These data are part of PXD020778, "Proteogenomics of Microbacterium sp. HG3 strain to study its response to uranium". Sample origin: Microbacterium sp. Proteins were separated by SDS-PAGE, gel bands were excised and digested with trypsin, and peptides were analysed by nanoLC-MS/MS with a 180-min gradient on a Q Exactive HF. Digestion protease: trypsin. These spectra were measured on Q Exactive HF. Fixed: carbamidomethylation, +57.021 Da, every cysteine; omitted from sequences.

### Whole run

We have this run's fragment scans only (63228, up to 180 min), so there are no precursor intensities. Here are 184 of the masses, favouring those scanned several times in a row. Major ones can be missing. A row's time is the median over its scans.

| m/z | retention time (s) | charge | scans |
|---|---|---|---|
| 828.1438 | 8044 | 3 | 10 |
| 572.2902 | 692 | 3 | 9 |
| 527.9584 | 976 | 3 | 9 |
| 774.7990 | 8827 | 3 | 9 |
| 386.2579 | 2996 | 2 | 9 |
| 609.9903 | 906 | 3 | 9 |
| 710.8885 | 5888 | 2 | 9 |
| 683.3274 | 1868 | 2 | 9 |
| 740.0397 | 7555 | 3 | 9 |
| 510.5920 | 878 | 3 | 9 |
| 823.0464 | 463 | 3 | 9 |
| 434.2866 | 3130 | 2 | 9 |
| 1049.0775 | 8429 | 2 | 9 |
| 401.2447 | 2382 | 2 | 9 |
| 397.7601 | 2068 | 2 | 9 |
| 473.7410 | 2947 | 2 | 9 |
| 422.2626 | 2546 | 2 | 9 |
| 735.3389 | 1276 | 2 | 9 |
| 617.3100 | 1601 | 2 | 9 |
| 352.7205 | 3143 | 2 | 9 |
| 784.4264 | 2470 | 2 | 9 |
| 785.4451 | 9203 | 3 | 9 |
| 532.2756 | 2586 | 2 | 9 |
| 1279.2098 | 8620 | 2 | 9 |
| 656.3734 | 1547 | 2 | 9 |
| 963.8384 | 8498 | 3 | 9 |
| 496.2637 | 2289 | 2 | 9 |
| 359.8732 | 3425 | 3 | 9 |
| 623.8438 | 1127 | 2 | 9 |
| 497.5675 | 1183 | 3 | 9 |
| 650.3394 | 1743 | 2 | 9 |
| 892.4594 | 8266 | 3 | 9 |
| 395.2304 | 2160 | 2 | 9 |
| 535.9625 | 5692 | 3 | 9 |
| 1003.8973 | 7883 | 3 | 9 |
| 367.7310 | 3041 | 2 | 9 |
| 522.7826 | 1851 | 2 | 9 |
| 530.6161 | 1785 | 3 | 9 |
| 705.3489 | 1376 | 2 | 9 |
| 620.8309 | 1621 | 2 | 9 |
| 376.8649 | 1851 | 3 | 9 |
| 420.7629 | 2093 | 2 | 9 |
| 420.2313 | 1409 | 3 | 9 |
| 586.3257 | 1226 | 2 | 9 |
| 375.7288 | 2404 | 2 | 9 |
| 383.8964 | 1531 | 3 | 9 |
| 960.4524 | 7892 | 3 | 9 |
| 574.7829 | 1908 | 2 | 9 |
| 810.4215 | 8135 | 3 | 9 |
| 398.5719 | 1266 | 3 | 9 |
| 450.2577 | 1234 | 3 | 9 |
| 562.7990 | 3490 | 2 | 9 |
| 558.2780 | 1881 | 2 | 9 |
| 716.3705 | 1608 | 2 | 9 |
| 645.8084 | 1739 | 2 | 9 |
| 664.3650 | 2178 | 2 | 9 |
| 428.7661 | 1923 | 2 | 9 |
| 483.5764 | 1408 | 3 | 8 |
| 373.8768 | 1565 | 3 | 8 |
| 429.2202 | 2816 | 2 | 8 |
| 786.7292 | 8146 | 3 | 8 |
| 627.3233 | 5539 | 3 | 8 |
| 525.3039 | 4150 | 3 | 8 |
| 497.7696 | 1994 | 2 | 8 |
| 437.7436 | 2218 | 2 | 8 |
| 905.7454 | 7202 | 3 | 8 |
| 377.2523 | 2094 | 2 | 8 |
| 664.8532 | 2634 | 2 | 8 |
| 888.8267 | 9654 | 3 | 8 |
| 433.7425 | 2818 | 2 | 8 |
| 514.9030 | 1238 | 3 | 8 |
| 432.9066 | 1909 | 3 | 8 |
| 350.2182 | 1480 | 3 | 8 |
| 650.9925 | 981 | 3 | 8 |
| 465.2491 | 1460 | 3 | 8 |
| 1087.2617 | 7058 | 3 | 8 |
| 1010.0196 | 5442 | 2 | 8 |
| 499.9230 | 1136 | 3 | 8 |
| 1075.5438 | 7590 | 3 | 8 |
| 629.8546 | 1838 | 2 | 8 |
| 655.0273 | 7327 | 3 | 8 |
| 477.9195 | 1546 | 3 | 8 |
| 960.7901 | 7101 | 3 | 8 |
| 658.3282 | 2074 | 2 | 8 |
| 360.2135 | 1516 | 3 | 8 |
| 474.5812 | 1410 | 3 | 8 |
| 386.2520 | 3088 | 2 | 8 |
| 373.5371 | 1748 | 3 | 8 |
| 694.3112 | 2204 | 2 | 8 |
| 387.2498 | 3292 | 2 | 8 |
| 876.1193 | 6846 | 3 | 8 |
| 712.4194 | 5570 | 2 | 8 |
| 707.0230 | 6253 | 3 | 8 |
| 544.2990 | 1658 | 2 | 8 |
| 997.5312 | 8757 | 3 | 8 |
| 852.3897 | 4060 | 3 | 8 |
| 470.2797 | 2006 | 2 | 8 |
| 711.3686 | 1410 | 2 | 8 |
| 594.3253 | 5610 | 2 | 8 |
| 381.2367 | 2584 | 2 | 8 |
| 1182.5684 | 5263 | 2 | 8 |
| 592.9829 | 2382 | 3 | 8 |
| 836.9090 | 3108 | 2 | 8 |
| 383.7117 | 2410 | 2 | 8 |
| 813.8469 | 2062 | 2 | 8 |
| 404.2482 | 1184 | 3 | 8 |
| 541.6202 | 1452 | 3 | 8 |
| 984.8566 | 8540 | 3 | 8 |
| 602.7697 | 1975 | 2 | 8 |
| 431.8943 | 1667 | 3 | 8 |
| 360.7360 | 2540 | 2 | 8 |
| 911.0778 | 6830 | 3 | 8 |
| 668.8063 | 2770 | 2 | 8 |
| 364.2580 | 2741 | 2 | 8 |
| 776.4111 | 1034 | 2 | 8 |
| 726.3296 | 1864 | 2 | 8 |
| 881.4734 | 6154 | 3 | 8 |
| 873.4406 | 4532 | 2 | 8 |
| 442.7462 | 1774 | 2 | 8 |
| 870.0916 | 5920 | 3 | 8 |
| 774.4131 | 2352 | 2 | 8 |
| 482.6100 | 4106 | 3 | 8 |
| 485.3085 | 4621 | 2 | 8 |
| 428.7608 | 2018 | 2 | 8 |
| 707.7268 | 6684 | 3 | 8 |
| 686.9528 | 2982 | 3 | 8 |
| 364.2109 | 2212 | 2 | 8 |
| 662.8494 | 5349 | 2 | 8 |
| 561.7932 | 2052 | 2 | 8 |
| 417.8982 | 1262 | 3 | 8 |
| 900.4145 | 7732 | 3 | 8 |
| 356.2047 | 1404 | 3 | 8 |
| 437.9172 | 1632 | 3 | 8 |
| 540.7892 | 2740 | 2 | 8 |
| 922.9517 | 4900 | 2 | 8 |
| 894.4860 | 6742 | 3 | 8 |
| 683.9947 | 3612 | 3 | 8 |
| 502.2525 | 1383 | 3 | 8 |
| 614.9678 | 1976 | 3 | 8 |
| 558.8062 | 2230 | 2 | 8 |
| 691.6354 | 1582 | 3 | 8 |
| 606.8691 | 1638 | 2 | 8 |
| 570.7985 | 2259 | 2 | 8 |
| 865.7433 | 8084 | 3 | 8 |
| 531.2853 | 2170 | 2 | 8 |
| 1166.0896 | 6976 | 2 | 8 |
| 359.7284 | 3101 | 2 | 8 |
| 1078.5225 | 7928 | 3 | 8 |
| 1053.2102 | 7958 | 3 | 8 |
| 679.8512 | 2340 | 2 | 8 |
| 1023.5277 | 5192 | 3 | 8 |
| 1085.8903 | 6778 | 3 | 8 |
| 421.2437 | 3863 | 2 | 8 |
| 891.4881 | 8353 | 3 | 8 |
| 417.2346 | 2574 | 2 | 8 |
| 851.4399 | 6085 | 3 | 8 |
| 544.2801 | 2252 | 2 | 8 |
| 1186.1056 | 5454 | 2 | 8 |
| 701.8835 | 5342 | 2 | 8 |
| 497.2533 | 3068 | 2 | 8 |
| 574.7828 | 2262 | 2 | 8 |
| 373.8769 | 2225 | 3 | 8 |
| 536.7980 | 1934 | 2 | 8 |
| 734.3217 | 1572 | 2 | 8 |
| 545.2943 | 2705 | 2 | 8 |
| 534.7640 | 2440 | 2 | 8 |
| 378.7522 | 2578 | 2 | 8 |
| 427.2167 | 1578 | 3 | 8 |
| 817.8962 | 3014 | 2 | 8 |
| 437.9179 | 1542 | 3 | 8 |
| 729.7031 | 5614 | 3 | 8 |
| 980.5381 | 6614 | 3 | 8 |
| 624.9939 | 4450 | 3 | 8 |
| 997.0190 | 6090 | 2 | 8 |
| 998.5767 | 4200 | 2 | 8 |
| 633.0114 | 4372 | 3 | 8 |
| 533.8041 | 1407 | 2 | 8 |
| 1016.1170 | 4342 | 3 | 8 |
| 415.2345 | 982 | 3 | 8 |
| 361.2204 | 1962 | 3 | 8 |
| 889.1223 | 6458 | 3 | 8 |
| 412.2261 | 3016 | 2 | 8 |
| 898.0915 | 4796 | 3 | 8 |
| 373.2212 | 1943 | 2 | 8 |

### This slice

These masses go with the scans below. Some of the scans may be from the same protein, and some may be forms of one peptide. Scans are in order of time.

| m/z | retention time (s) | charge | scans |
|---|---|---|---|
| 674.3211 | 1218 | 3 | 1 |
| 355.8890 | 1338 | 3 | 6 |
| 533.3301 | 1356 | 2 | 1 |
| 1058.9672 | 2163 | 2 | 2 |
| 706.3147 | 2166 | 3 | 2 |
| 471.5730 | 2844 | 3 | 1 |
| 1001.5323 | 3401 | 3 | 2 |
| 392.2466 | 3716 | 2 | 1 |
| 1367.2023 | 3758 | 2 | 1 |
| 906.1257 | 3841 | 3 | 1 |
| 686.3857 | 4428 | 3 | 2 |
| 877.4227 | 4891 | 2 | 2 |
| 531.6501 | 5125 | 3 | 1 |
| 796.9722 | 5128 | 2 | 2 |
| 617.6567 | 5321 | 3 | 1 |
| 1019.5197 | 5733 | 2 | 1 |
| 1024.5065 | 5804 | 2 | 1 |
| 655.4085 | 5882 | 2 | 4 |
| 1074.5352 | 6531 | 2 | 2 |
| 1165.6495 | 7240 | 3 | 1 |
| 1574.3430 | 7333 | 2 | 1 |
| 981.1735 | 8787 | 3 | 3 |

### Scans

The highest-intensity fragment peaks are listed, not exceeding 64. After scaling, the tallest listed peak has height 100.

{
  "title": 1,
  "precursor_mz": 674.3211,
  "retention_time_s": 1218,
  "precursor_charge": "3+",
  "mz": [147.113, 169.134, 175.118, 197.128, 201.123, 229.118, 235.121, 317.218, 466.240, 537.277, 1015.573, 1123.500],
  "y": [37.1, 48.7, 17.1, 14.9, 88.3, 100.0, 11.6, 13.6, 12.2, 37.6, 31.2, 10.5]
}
Matched peaks: 175.12 [y1 +R], 466.24 [y3 +YQ], 537.28 [y4 +A], 1123.50 [y9], 229.12 [b2 +VE], 201.12 [a2], 169.13 [PV-CO internal], 197.13 [PV internal]
Proposed peptides:
1) VEEPVESKEDENVAYQR (good)

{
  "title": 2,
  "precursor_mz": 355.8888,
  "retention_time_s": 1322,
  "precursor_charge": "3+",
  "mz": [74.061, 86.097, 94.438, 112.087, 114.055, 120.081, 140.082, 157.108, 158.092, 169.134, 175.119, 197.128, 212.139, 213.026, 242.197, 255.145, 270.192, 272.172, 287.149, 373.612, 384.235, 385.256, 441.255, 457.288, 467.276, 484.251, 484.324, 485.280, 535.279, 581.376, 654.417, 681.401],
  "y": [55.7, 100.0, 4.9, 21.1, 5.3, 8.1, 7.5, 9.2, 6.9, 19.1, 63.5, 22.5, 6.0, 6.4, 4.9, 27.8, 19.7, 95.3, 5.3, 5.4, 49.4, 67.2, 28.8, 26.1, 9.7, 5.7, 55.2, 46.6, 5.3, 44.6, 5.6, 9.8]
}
Matched peaks: 175.12 [y1 +R], 272.17 [y2 +P], 385.26 [y3 +I], 484.32 [y4 +V], 581.38 [y5 +P], 270.19 [b2 +RL], 384.24 [b3 +N], 485.28 [b4 +T], 681.40 [b6 +PV], 157.11 [y1-H2O], 158.09 [y1-NH3], 255.15 [y2-NH3], 467.28 [b4-H2O], 242.20 [a2], 457.29 [a4], 169.13 [PV-CO internal], 197.13 [PV internal], 74.06 [T immonium], 86.10 [L/I immonium], 112.09 [R-NH3 immonium]
Proposed peptides:
1) RLNTPVIPR (firm)

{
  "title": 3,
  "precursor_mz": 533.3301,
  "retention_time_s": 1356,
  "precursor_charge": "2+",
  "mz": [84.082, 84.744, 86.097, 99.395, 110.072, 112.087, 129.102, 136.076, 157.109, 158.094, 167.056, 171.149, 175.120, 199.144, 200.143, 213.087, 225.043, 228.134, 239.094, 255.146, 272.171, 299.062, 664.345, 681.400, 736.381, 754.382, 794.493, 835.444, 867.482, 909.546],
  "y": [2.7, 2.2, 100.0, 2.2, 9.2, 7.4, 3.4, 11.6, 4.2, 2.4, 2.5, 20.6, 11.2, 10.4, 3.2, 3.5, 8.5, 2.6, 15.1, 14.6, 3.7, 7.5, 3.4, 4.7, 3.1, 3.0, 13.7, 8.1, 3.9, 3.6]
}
The same neutral mass as scan 2, at another charge. Recurring here: that scan's b6, y1 and y2.
Matched peaks: 175.12 [y1 +R], 272.17 [y2 +P], 909.55 [y8], 681.40 [b6], 794.49 [b7 +I], 157.11 [y1-H2O], 158.09 [y1-NH3], 255.15 [y2-NH3], 228.13 [LN internal], 86.10 [L/I immonium], 112.09 [R-NH3 immonium]
Proposed peptides:
1) RLNTPVIPR (firm)

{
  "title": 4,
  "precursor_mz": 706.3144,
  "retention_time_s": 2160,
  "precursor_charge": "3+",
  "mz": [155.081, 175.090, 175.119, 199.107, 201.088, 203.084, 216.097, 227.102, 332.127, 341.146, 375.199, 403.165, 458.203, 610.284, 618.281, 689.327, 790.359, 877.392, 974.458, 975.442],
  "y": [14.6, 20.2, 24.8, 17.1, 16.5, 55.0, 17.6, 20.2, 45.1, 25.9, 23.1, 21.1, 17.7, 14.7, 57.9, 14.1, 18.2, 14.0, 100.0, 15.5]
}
Matched peaks: 175.12 [y1 +R], 375.20 [y3 +AE], 618.28 [y6 +GAD], 689.33 [y7 +A], 790.36 [y8 +T], 877.39 [y9 +S], 974.46 [y10 +P], 203.08 [b2 +MA], 332.13 [b3 +E], 403.17 [b4 +A], 175.09 [a2], 199.11 [TP internal], 201.09 [AE internal], 216.10 [NT internal], 227.10 [PE internal], 341.15 [PEN internal], 610.28 [PAPENT internal]
Proposed peptides:
1) MAEAMPAPENTPSTAGADAER (firm)

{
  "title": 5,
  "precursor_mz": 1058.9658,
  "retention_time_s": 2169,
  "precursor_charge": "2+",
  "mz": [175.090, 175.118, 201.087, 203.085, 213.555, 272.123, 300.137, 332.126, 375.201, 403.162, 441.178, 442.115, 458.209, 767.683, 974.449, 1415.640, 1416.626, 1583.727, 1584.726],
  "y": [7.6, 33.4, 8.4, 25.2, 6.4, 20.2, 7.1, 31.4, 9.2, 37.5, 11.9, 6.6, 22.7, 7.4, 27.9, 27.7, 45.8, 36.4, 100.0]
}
Same neutral mass as scan 4, in a different charge state and at about the same time. The peaks in common include scan 4's b2, b3, b4, y1, y3 and y10.
Matched peaks: 175.12 [y1 +R], 375.20 [y3 +AE], 974.45 [y10], 1415.64 [y14], 1583.73 [y16 +PA], 203.09 [b2 +MA], 332.13 [b3 +E], 403.16 [b4 +A], 175.09 [a2], 201.09 [AE internal], 272.12 [AEA internal], 300.14 [AMP internal]
Proposed peptides:
1) MAEAMPAPENTPSTAGADAER (good)

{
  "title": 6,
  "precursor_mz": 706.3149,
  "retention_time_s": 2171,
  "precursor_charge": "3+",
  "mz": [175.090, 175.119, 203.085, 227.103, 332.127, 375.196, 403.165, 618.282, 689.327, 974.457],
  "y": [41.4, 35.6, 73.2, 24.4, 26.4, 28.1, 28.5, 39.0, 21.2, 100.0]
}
The same precursor as scan 4 and at about the same time. The peaks in common include scan 4's b2, b3, b4, y1, y3, y6, y7 and y10.
Matched peaks: 175.12 [y1 +R], 375.20 [y3 +AE], 618.28 [y6 +GAD], 689.33 [y7 +A], 974.46 [y10 +PST], 203.09 [b2 +MA], 332.13 [b3 +E], 403.17 [b4 +A], 175.09 [a2], 227.10 [PE internal]
Proposed peptides:
1) MAEAMPAPENTPSTAGADAER (good)

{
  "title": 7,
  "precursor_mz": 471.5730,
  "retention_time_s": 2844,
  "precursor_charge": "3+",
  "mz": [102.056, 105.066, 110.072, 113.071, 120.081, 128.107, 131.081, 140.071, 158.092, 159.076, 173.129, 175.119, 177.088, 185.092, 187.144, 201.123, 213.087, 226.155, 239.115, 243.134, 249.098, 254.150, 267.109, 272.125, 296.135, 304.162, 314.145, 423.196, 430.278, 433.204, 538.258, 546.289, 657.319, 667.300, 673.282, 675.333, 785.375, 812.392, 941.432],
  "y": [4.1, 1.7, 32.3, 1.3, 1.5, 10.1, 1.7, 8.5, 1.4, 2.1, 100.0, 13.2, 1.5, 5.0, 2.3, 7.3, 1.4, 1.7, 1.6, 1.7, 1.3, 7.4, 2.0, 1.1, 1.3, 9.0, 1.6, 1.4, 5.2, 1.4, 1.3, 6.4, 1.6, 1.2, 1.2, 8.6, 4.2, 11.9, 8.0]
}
Matched peaks: 175.12 [y1 +R], 304.16 [y2 +E], 433.20 [y3 +E], 546.29 [y4 +L], 675.33 [y5 +E], 812.39 [y6 +H], 941.43 [y7 +E], 201.12 [b2 +SI], 158.09 [y1-NH3], 657.32 [y5-H2O], 173.13 [a2], 131.08 [GT-CO internal], 159.08 [GT internal], 239.12 [EH-CO internal], 243.13 [IE internal], 249.10 [EH-H2O internal], 267.11 [EH internal], 102.06 [E immonium], 110.07 [H immonium]
Proposed peptides:
1) SIGTIEHELEER (firm)

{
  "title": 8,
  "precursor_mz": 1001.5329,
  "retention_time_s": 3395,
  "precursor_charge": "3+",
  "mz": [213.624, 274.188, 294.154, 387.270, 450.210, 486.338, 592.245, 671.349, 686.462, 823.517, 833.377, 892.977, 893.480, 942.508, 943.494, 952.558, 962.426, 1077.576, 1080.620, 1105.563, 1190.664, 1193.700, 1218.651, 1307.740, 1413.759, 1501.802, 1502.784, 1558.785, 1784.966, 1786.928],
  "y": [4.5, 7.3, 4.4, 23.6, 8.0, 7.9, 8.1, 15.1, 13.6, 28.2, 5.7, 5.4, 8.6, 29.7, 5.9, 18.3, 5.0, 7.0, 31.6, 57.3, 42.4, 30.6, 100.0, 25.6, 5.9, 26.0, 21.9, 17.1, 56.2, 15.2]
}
Matched peaks: 274.19 [y2 +VR], 387.27 [y3 +L], 486.34 [y4 +V], 686.46 [y6 +SL], 823.52 [y7 +H], 952.56 [y8 +E], 1080.62 [y9 +Q], 1193.70 [y10 +L], 1307.74 [y11 +N], 1784.97 [y16], 892.98 [y16²⁺], 671.35 [b6], 942.51 [b9 +VTA], 1105.56 [b10 +Y], 1218.65 [b11 +I], 1558.79 [b15], 1077.58 [a10], 1501.80 [precursor²⁺], 592.25 [PGEGHN internal], 893.48 [y16²⁺+i]
Proposed peptides:
1) LRNGTEVTAYIPGEGHNLQEHSLVLVR (firm)
From: Small ribosomal subunit protein uS12 (rpsL, A0A147F007, Microbacterium testaceum)

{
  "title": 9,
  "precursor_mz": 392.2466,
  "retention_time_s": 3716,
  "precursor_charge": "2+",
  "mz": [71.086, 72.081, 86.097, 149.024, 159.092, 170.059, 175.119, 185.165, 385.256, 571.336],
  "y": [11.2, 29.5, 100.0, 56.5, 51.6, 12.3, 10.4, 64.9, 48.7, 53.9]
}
Matched peaks: 175.12 [y1 +R], 571.34 [y5], 185.17 [a2], 72.08 [V immonium], 86.10 [L/I immonium]
Proposed peptides:
1) LVPGNKR (tentative)
From: Uncharacterized protein (MLI01_28500, A0A4Y4B7X2, Microbacterium maritypicum), if the peptide is right

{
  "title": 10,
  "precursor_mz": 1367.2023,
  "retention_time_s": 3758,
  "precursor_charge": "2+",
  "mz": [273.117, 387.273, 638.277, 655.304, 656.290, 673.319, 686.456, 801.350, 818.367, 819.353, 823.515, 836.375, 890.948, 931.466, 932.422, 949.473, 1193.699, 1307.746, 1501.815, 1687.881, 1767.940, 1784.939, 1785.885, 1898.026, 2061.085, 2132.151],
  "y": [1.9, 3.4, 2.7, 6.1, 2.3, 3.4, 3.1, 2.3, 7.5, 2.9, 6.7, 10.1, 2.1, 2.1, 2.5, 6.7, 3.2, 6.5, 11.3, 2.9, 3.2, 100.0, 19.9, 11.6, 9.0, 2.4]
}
Relative to scan 8, this peptide measures about 269.19 Da lighter. The peaks in common include that scan's y3, y6, y7, y10, y11 and y16. Moved by the same mass: scan 8's b9 to 673.32 (b7 here), b10 to 836.38 (b8 here), b11 to 949.47 (b9 here).
Matched peaks: 387.27 [y3 +LVR], 686.46 [y6 +SLV], 823.52 [y7 +H], 1193.70 [y10 +LQE], 1307.75 [y11 +N], 1501.82 [y13 +GH], 1687.88 [y15 +GE], 1784.94 [y16 +P], 1898.03 [y17 +I], 2061.09 [y18 +Y], 2132.15 [y19 +A], 273.12 [b3 +NGT], 673.32 [b7], 836.38 [b8 +Y], 949.47 [b9 +I], 1767.94 [y16-NH3], 655.30 [b7-H2O], 656.29 [b7-NH3], 818.37 [b8-H2O], 819.35 [b8-NH3], 931.47 [b9-H2O], 932.42 [b9-NH3]
Proposed peptides:
1) NGTEVTAYIPGEGHNLQEHSLVLVR (firm)
From: Small ribosomal subunit protein uS12 (rpsL, A0A147F007, Microbacterium testaceum)

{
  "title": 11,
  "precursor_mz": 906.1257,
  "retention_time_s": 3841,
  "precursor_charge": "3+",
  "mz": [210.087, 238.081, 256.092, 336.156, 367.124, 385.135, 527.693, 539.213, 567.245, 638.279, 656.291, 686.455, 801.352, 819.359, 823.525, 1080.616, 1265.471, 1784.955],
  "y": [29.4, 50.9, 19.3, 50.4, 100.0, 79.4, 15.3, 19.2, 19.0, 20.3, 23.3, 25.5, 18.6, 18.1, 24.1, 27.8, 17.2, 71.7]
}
Matched peaks: 686.46 [y6], 823.53 [y7 +H], 1080.62 [y9 +QE], 1784.96 [y16], 256.09 [b3 +N(-nh3)GT], 385.14 [b4 +E], 656.29 [b7 +VTA], 819.36 [b8 +Y], 238.08 [b3-H2O], 367.12 [b4-H2O], 567.25 [b6-H2O], 638.28 [b7-H2O], 801.35 [b8-H2O], 336.16 [TAY internal]
Proposed peptides:
1) N(-nh3)GTEVTAYIPGEGHNLQEHSLVLVR (tentative)
From: Small ribosomal subunit protein uS12 (rpsL, A0A147F007, Microbacterium testaceum), if the peptide is right

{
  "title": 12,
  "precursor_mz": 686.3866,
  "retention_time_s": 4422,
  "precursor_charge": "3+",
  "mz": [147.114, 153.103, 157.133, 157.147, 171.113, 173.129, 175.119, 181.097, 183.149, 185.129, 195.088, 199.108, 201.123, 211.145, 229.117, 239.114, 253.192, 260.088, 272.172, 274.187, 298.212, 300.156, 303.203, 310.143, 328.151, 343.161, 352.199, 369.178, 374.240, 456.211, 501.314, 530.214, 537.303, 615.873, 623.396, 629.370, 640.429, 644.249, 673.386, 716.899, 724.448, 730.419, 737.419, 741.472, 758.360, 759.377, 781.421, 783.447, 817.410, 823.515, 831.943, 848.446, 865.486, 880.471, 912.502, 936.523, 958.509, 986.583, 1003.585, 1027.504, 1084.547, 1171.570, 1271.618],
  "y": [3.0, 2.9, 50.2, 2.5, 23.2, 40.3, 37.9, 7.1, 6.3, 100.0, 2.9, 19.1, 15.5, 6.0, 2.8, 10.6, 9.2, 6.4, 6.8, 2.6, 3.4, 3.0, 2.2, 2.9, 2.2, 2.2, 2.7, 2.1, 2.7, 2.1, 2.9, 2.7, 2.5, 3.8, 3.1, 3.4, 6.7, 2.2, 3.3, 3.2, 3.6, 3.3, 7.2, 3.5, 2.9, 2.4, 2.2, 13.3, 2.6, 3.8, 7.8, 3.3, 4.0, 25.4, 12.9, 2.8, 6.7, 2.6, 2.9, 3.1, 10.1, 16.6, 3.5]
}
Matched peaks: 175.12 [y1 +R], 640.43 [y5], 741.47 [y6 +T], 615.87 [y10²⁺], 673.39 [y11²⁺ +D], 716.90 [y12²⁺ +S], 781.42 [y13²⁺ +E], 831.94 [y14²⁺ +T], 880.47 [y15²⁺ +P], 185.13 [b2 +LA], 298.21 [b3 +L], 623.40 [y5-NH3], 724.45 [y6-NH3], 823.52 [y7-NH3], 986.58 [y8-NH3], 157.13 [a2], 171.11 [PT-CO internal], 173.13 [VT-CO internal], 181.10 [PT-H2O internal], 183.15 [LP-CO internal], 199.11 [PT internal], 201.12 [VT internal], 211.15 [LP internal], 310.14 [PTE-H2O internal], 328.15 [PTE internal], 343.16 [DNL internal], 644.25 [PTESDN internal]
Proposed peptides:
1) LALPTESDNLYVTPLVRR (firm)

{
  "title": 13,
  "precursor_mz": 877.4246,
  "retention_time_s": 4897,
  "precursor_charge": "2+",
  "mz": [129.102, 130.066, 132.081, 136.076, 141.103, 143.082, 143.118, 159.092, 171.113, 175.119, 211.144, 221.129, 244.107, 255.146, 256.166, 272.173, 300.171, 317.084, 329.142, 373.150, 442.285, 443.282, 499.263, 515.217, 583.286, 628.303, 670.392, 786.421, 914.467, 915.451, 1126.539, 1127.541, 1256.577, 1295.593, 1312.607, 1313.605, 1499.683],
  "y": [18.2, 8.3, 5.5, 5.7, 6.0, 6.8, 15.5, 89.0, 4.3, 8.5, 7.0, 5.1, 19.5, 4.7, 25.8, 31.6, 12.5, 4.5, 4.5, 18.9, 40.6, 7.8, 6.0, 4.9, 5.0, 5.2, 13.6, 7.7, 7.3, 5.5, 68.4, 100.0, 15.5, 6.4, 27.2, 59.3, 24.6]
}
Matched peaks: 175.12 [y1 +R], 272.17 [y2 +P], 442.29 [y4 +GL], 670.39 [y6 +LD], 914.47 [y8 +ED], 1126.54 [y10 +PD], 1312.61 [y12 +GE], 143.08 [b2 +AA], 256.17 [b3 +I], 499.26 [b5 +WG], 628.30 [b6 +E], 255.15 [y2-NH3], 1295.59 [y12-NH3], 143.12 [GL-CO internal], 171.11 [GL internal], 211.14 [LP internal], 244.11 [WG internal], 300.17 [IW internal], 373.15 [WGE internal], 159.09 [W immonium]
Proposed peptides:
1) AAIWGEPDEDLDGLPR (firm)

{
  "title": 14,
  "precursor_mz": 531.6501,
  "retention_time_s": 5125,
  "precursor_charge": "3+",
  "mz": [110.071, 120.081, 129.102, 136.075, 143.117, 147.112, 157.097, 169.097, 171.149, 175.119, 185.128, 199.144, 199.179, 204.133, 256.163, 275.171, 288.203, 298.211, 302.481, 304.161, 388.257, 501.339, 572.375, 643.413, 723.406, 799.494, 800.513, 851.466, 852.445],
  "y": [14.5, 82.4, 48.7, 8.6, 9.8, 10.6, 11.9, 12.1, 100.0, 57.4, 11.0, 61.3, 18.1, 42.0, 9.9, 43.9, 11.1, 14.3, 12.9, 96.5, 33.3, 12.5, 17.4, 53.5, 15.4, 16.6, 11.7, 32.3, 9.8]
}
Matched peaks: 147.11 [y1 +K], 204.13 [y2 +G], 275.17 [y3 +A], 388.26 [y4 +L], 501.34 [y5 +I], 572.38 [y6 +A], 643.41 [y7 +A], 799.49 [y9 +GV], 199.14 [b2 +VV], 298.21 [b3 +V], 723.41 [b8], 851.47 [b10 +AG], 129.10 [y1-H2O], 171.15 [a2], 157.10 [GV internal], 169.10 [PA internal], 185.13 [AI internal], 256.16 [AAI internal]
Proposed peptides:
1) VVVEPAGAAGVAAILAGK (firm)
From: Threonine ammonia-lyase (ilvA, A0ACD4B3C6, Microbacterium maritypicum)

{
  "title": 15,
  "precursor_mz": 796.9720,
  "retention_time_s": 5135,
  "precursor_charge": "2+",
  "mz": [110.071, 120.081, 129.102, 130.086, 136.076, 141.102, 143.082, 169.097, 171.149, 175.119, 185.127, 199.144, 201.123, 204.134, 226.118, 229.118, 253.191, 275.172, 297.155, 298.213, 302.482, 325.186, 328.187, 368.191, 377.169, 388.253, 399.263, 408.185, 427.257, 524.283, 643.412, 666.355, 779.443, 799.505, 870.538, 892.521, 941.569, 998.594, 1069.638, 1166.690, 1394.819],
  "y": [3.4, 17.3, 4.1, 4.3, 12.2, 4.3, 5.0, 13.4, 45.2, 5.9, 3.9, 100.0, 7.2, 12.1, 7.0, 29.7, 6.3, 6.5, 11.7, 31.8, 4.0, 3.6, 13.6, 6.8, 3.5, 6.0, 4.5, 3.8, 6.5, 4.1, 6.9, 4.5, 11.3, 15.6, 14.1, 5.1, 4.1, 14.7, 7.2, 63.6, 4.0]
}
Same neutral mass as scan 14, at another charge and at about the same time. The peaks in common include that scan's b2, b3, y2, y3, y4, y7 and y9.
Matched peaks: 204.13 [y2 +GK], 275.17 [y3 +A], 388.25 [y4 +L], 643.41 [y7 +AAI], 799.51 [y9 +GV], 870.54 [y10 +A], 941.57 [y11 +A], 998.59 [y12 +G], 1069.64 [y13 +A], 1166.69 [y14 +P], 1394.82 [y16 +VE], 199.14 [b2 +VV], 298.21 [b3 +V], 427.26 [b4 +E], 129.10 [y1-H2O], 130.09 [y1-NH3], 171.15 [a2], 399.26 [a4], 141.10 [PA-CO internal], 143.08 [AA internal], 169.10 [PA internal], 185.13 [AI internal], 201.12 [VE-CO internal], 226.12 [PAG internal], 229.12 [VE internal], 297.16 [PAGA internal], 328.19 [VVE internal], 368.19 [PAGAA internal]
Proposed peptides:
1) VVVEPAGAAGVAAILAGK (firm)
From: Threonine ammonia-lyase (ilvA, A0ACD4B3C6, Microbacterium maritypicum)

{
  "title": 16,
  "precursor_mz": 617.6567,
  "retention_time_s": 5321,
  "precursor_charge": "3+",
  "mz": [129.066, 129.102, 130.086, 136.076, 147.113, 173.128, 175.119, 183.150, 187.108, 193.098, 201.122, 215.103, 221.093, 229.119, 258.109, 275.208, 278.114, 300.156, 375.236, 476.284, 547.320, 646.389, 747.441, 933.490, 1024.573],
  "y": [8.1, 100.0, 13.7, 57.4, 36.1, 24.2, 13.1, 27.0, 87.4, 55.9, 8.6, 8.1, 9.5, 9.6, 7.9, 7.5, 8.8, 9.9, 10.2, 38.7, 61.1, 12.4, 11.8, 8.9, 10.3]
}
Matched peaks: 175.12 [y1 +R], 375.24 [y3 +SL], 476.28 [y4 +T], 547.32 [y5 +A], 646.39 [y6 +V], 747.44 [y7 +T], 221.09 [b2 +GY], 278.11 [b3 +G], 193.10 [a2], 129.07 [GA internal], 173.13 [TV-CO internal], 201.12 [TV internal], 229.12 [EV internal], 258.11 [GAE internal], 300.16 [AEV internal], 136.08 [Y immonium]
Proposed peptides:
1) GYGAEVVLEGETVATSLR (firm)
From: Threonine ammonia-lyase (ilvA, A0ACD4B3C6, Microbacterium maritypicum)

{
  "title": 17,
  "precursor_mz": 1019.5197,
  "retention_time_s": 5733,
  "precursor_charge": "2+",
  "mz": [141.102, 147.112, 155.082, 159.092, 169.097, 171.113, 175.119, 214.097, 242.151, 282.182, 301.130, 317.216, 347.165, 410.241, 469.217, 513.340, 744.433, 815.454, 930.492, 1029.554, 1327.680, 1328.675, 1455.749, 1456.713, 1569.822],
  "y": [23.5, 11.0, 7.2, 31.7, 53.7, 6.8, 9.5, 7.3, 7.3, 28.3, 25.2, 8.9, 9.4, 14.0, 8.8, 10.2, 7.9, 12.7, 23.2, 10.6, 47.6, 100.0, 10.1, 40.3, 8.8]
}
Matched peaks: nothing assigned
Proposed peptides: not identified

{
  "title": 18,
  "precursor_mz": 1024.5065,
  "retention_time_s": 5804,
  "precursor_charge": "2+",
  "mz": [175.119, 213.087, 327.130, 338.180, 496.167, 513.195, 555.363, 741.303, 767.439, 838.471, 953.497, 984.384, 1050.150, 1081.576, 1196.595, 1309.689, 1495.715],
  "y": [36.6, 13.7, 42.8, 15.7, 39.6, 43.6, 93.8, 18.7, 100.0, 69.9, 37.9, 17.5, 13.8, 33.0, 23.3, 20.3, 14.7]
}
Matched peaks: 175.12 [y1 +R], 555.36 [y5], 767.44 [y7 +PD], 838.47 [y8 +A], 953.50 [y9 +D], 1081.58 [y10 +Q], 1196.60 [y11 +D], 1309.69 [y12 +L], 1495.72 [y14 +GE], 213.09 [PD internal], 327.13 [PDN internal], 513.20 [PDNGE internal]
Proposed peptides:
1) (ac)-ALPDNGELDQDAPDGPLLR (good)

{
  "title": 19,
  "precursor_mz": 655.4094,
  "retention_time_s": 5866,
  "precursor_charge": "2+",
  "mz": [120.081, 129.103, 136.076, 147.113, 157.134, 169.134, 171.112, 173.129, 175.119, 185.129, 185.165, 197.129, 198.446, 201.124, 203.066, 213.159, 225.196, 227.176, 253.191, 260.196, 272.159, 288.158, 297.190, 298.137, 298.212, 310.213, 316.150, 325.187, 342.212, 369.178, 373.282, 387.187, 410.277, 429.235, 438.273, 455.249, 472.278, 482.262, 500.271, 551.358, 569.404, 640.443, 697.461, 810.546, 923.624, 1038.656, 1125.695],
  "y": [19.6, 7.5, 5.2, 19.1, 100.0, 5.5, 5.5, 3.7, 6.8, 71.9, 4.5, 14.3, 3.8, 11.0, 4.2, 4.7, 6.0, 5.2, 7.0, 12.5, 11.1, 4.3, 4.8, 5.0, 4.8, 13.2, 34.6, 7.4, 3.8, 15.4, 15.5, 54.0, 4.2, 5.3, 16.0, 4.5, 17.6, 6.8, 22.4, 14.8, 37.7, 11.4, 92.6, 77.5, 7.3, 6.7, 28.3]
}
Matched peaks: 147.11 [y1 +K], 260.20 [y2 +L], 373.28 [y3 +L], 569.40 [y5 +PV], 640.44 [y6 +A], 697.46 [y7 +G], 810.55 [y8 +L], 923.62 [y9 +I], 1038.66 [y10 +D], 1125.70 [y11 +S], 185.13 [b2 +AL], 272.16 [b3 +S], 387.19 [b4 +D], 500.27 [b5 +I], 129.10 [y1-H2O], 369.18 [b4-H2O], 482.26 [b5-H2O], 157.13 [a2], 472.28 [a5], 169.13 [PV-CO internal], 171.11 [LG internal], 173.13 [LS-CO internal], 185.17 [VL-CO internal], 197.13 [PV internal], 201.12 [LS internal], 203.07 [SD internal], 213.16 [VL internal], 227.18 [IL internal], 310.21 [PVL internal], 316.15 [LSD internal], 325.19 [GAPV internal], 429.24 [LSDI internal]
Proposed peptides:
1) ALSDILGAPVLLK (firm)
From: Threonine ammonia-lyase (ilvA, A0ACD4B3C6, Microbacterium maritypicum)

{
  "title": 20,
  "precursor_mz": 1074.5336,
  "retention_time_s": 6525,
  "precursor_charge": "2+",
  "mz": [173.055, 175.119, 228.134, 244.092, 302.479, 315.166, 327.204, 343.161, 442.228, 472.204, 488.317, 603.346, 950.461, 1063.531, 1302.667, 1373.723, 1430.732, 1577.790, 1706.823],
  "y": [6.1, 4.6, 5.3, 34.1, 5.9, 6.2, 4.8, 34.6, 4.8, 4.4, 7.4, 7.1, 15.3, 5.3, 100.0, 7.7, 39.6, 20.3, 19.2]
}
Matched peaks: 175.12 [y1 +R], 488.32 [y4 +VLT], 603.35 [y5 +D], 950.46 [y8 +MTD], 1063.53 [y9 +I], 1302.67 [y12 +PAA], 1373.72 [y13 +A], 1430.73 [y14 +G], 1577.79 [y15 +F], 1706.82 [y16 +E], 173.06 [b2 +DG], 244.09 [b3 +A], 343.16 [b4 +V], 442.23 [b5 +V], 315.17 [a4], 228.13 [GAV internal], 327.20 [GAVV internal]
Proposed peptides:
1) DGAVVEFGAPAAIMTDDVLTR (firm)

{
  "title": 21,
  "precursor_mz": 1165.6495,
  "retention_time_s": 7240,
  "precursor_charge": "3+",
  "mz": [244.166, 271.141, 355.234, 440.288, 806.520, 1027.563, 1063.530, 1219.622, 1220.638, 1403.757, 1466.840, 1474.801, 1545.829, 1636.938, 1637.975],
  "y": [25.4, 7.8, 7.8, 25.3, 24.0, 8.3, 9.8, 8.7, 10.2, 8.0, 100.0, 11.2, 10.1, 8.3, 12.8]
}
Matched peaks: 244.17 [y2 +PK], 440.29 [y4 +PV], 355.23 [y7²⁺ +LGV], 806.52 [y8 +P], 1466.84 [y14], 1636.94 [y16 +GI], 1063.53 [b12], 1219.62 [b14 +GV], 1403.76 [b16 +AL], 1474.80 [b17 +A], 1545.83 [b18 +A], 271.14 [AAQ internal]
Proposed peptides:
1) GVVAASAGNHAQGVALAAQALGIPATIFMPLGVPVPK with an M+1 precursor (good)
2) GVVAASAGNHAQGVALAAQ(deam)ALGIPATIFMPLGVPVPK (speculative)
Either deamidation, or the instrument picked a heavier isotope.
From: Threonine ammonia-lyase (ilvA, A0ACD4B3C6, Microbacterium maritypicum)

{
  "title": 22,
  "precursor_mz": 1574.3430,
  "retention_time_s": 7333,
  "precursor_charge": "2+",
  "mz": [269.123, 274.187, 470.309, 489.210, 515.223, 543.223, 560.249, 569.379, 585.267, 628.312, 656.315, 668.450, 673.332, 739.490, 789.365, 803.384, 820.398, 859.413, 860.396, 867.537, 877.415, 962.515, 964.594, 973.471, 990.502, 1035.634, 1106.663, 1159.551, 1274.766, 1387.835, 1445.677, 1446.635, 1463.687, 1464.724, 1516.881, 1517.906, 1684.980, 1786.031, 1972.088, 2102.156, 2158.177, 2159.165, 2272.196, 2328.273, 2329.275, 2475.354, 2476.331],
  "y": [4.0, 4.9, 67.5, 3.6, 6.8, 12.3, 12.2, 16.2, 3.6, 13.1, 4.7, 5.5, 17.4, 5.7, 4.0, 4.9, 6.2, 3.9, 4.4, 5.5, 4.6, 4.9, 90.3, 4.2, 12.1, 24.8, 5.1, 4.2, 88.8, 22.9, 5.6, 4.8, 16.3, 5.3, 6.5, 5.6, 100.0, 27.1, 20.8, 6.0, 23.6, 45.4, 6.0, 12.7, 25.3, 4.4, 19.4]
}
Matched peaks: 274.19 [y2 +VR], 470.31 [y4 +PV], 569.38 [y5 +V], 668.45 [y6 +V], 739.49 [y7 +A], 867.54 [y9 +GA], 964.59 [y10 +P], 1035.63 [y11 +A], 1106.66 [y12 +A], 1274.77 [y14 +PA], 1387.84 [y15 +L], 1516.88 [y16 +E], 1684.98 [y18 +PA], 1786.03 [y19 +T], 1972.09 [y20 +W], 2158.18 [y22 +GE], 2328.27 [y24 +GL], 2475.35 [y25 +F], 560.25 [b6], 673.33 [b7 +L], 820.40 [b8 +F], 877.42 [b9 +G], 990.50 [b10 +L], 1463.69 [b14], 543.22 [b6-NH3], 656.32 [b7-NH3], 803.38 [b8-NH3], 859.41 [b9-H2O], 860.40 [b9-NH3], 973.47 [b10-NH3], 1159.55 [b12-NH3], 1445.68 [b14-H2O], 962.52 [a10], 269.12 [GPN internal], 2159.17 [y22+i], 2329.28 [y24+i]
Proposed peptides:
1) AGGPNYLFGLGEWTPAELPAAAPGAAVVPVVR (firm)

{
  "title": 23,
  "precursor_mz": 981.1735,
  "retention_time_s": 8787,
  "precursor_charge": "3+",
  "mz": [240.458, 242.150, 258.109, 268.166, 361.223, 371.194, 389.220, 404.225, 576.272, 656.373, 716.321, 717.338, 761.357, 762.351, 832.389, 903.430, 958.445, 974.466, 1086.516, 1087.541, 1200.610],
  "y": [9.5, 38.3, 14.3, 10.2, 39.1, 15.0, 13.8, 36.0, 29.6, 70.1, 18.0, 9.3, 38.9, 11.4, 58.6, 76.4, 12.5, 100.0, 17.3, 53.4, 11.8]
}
Matched peaks: 404.23 [y4], 576.27 [y6 +GD], 761.36 [y8 +NA], 832.39 [y9 +A], 903.43 [y10 +A], 974.47 [y11 +A], 1087.54 [y12 +I], 1200.61 [y13 +L], 242.15 [b3 +LAG], 389.22 [b4 +F], 656.37 [b7 +PGL], 1086.52 [y21-NH3²⁺], 361.22 [a4], 258.11 [EQ internal], 268.17 [PGL internal], 371.19 [EQI internal], 716.32 [PVDFEQ internal]
Proposed peptides:
1) LAGFPGLPVDFEQIEQLIAAANAGDSAAR (good)

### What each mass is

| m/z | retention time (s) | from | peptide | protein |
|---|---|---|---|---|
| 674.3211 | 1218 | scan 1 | VEEPVESKEDENVAYQR | - |
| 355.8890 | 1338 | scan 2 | RLNTPVIPR | - |
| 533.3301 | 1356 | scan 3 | RLNTPVIPR | - |
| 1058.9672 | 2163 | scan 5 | MAEAMPAPENTPSTAGADAER | - |
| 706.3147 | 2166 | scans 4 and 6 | MAEAMPAPENTPSTAGADAER | - |
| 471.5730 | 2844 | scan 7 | SIGTIEHELEER | - |
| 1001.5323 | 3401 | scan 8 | LRNGTEVTAYIPGEGHNLQEHSLVLVR | rpsL |
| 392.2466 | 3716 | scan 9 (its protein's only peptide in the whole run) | LVPGNKR (only a guess) | Uncharacterized protein (A0A4Y4B7X2), if the peptide is right (rests on one peptide) |
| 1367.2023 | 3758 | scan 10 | NGTEVTAYIPGEGHNLQEHSLVLVR | rpsL |
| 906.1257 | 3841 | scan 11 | N(-nh3)GTEVTAYIPGEGHNLQEHSLVLVR (only a guess) | rpsL, if the peptide is right |
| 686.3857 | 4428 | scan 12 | LALPTESDNLYVTPLVRR | - |
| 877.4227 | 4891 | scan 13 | AAIWGEPDEDLDGLPR | - |
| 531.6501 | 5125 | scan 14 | VVVEPAGAAGVAAILAGK | ilvA |
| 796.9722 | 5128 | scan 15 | VVVEPAGAAGVAAILAGK | ilvA |
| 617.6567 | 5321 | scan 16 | GYGAEVVLEGETVATSLR | ilvA |
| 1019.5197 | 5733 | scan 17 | no label | - |
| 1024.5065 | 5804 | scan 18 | (ac)-ALPDNGELDQDAPDGPLLR | - |
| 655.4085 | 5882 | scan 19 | ALSDILGAPVLLK | ilvA |
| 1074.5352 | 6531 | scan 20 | DGAVVEFGAPAAIMTDDVLTR | - |
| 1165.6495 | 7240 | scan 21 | GVVAASAGNHAQGVALAAQALGIPATIFMPLGVPVPK with an M+1 precursor | ilvA |
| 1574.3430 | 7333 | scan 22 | AGGPNYLFGLGEWTPAELPAAAPGAAVVPVVR | - |
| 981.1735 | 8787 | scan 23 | LAGFPGLPVDFEQIEQLIAAANAGDSAAR | - |

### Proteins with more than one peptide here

- Scans 8 and 10: 2 peptides of Small ribosomal subunit protein uS12 (rpsL, A0A147F007, Microbacterium testaceum). These scans cover residues 57-83 of its 122 residues. Scan 11 may belong here too.
- Scans 14, 15, 16, 19 and 21: 4 peptides of Threonine ammonia-lyase (ilvA, A0ACD4B3C6, Microbacterium maritypicum). These scans cover residues 31-43, 73-109, 115-132 and 279-296 of its 409 residues.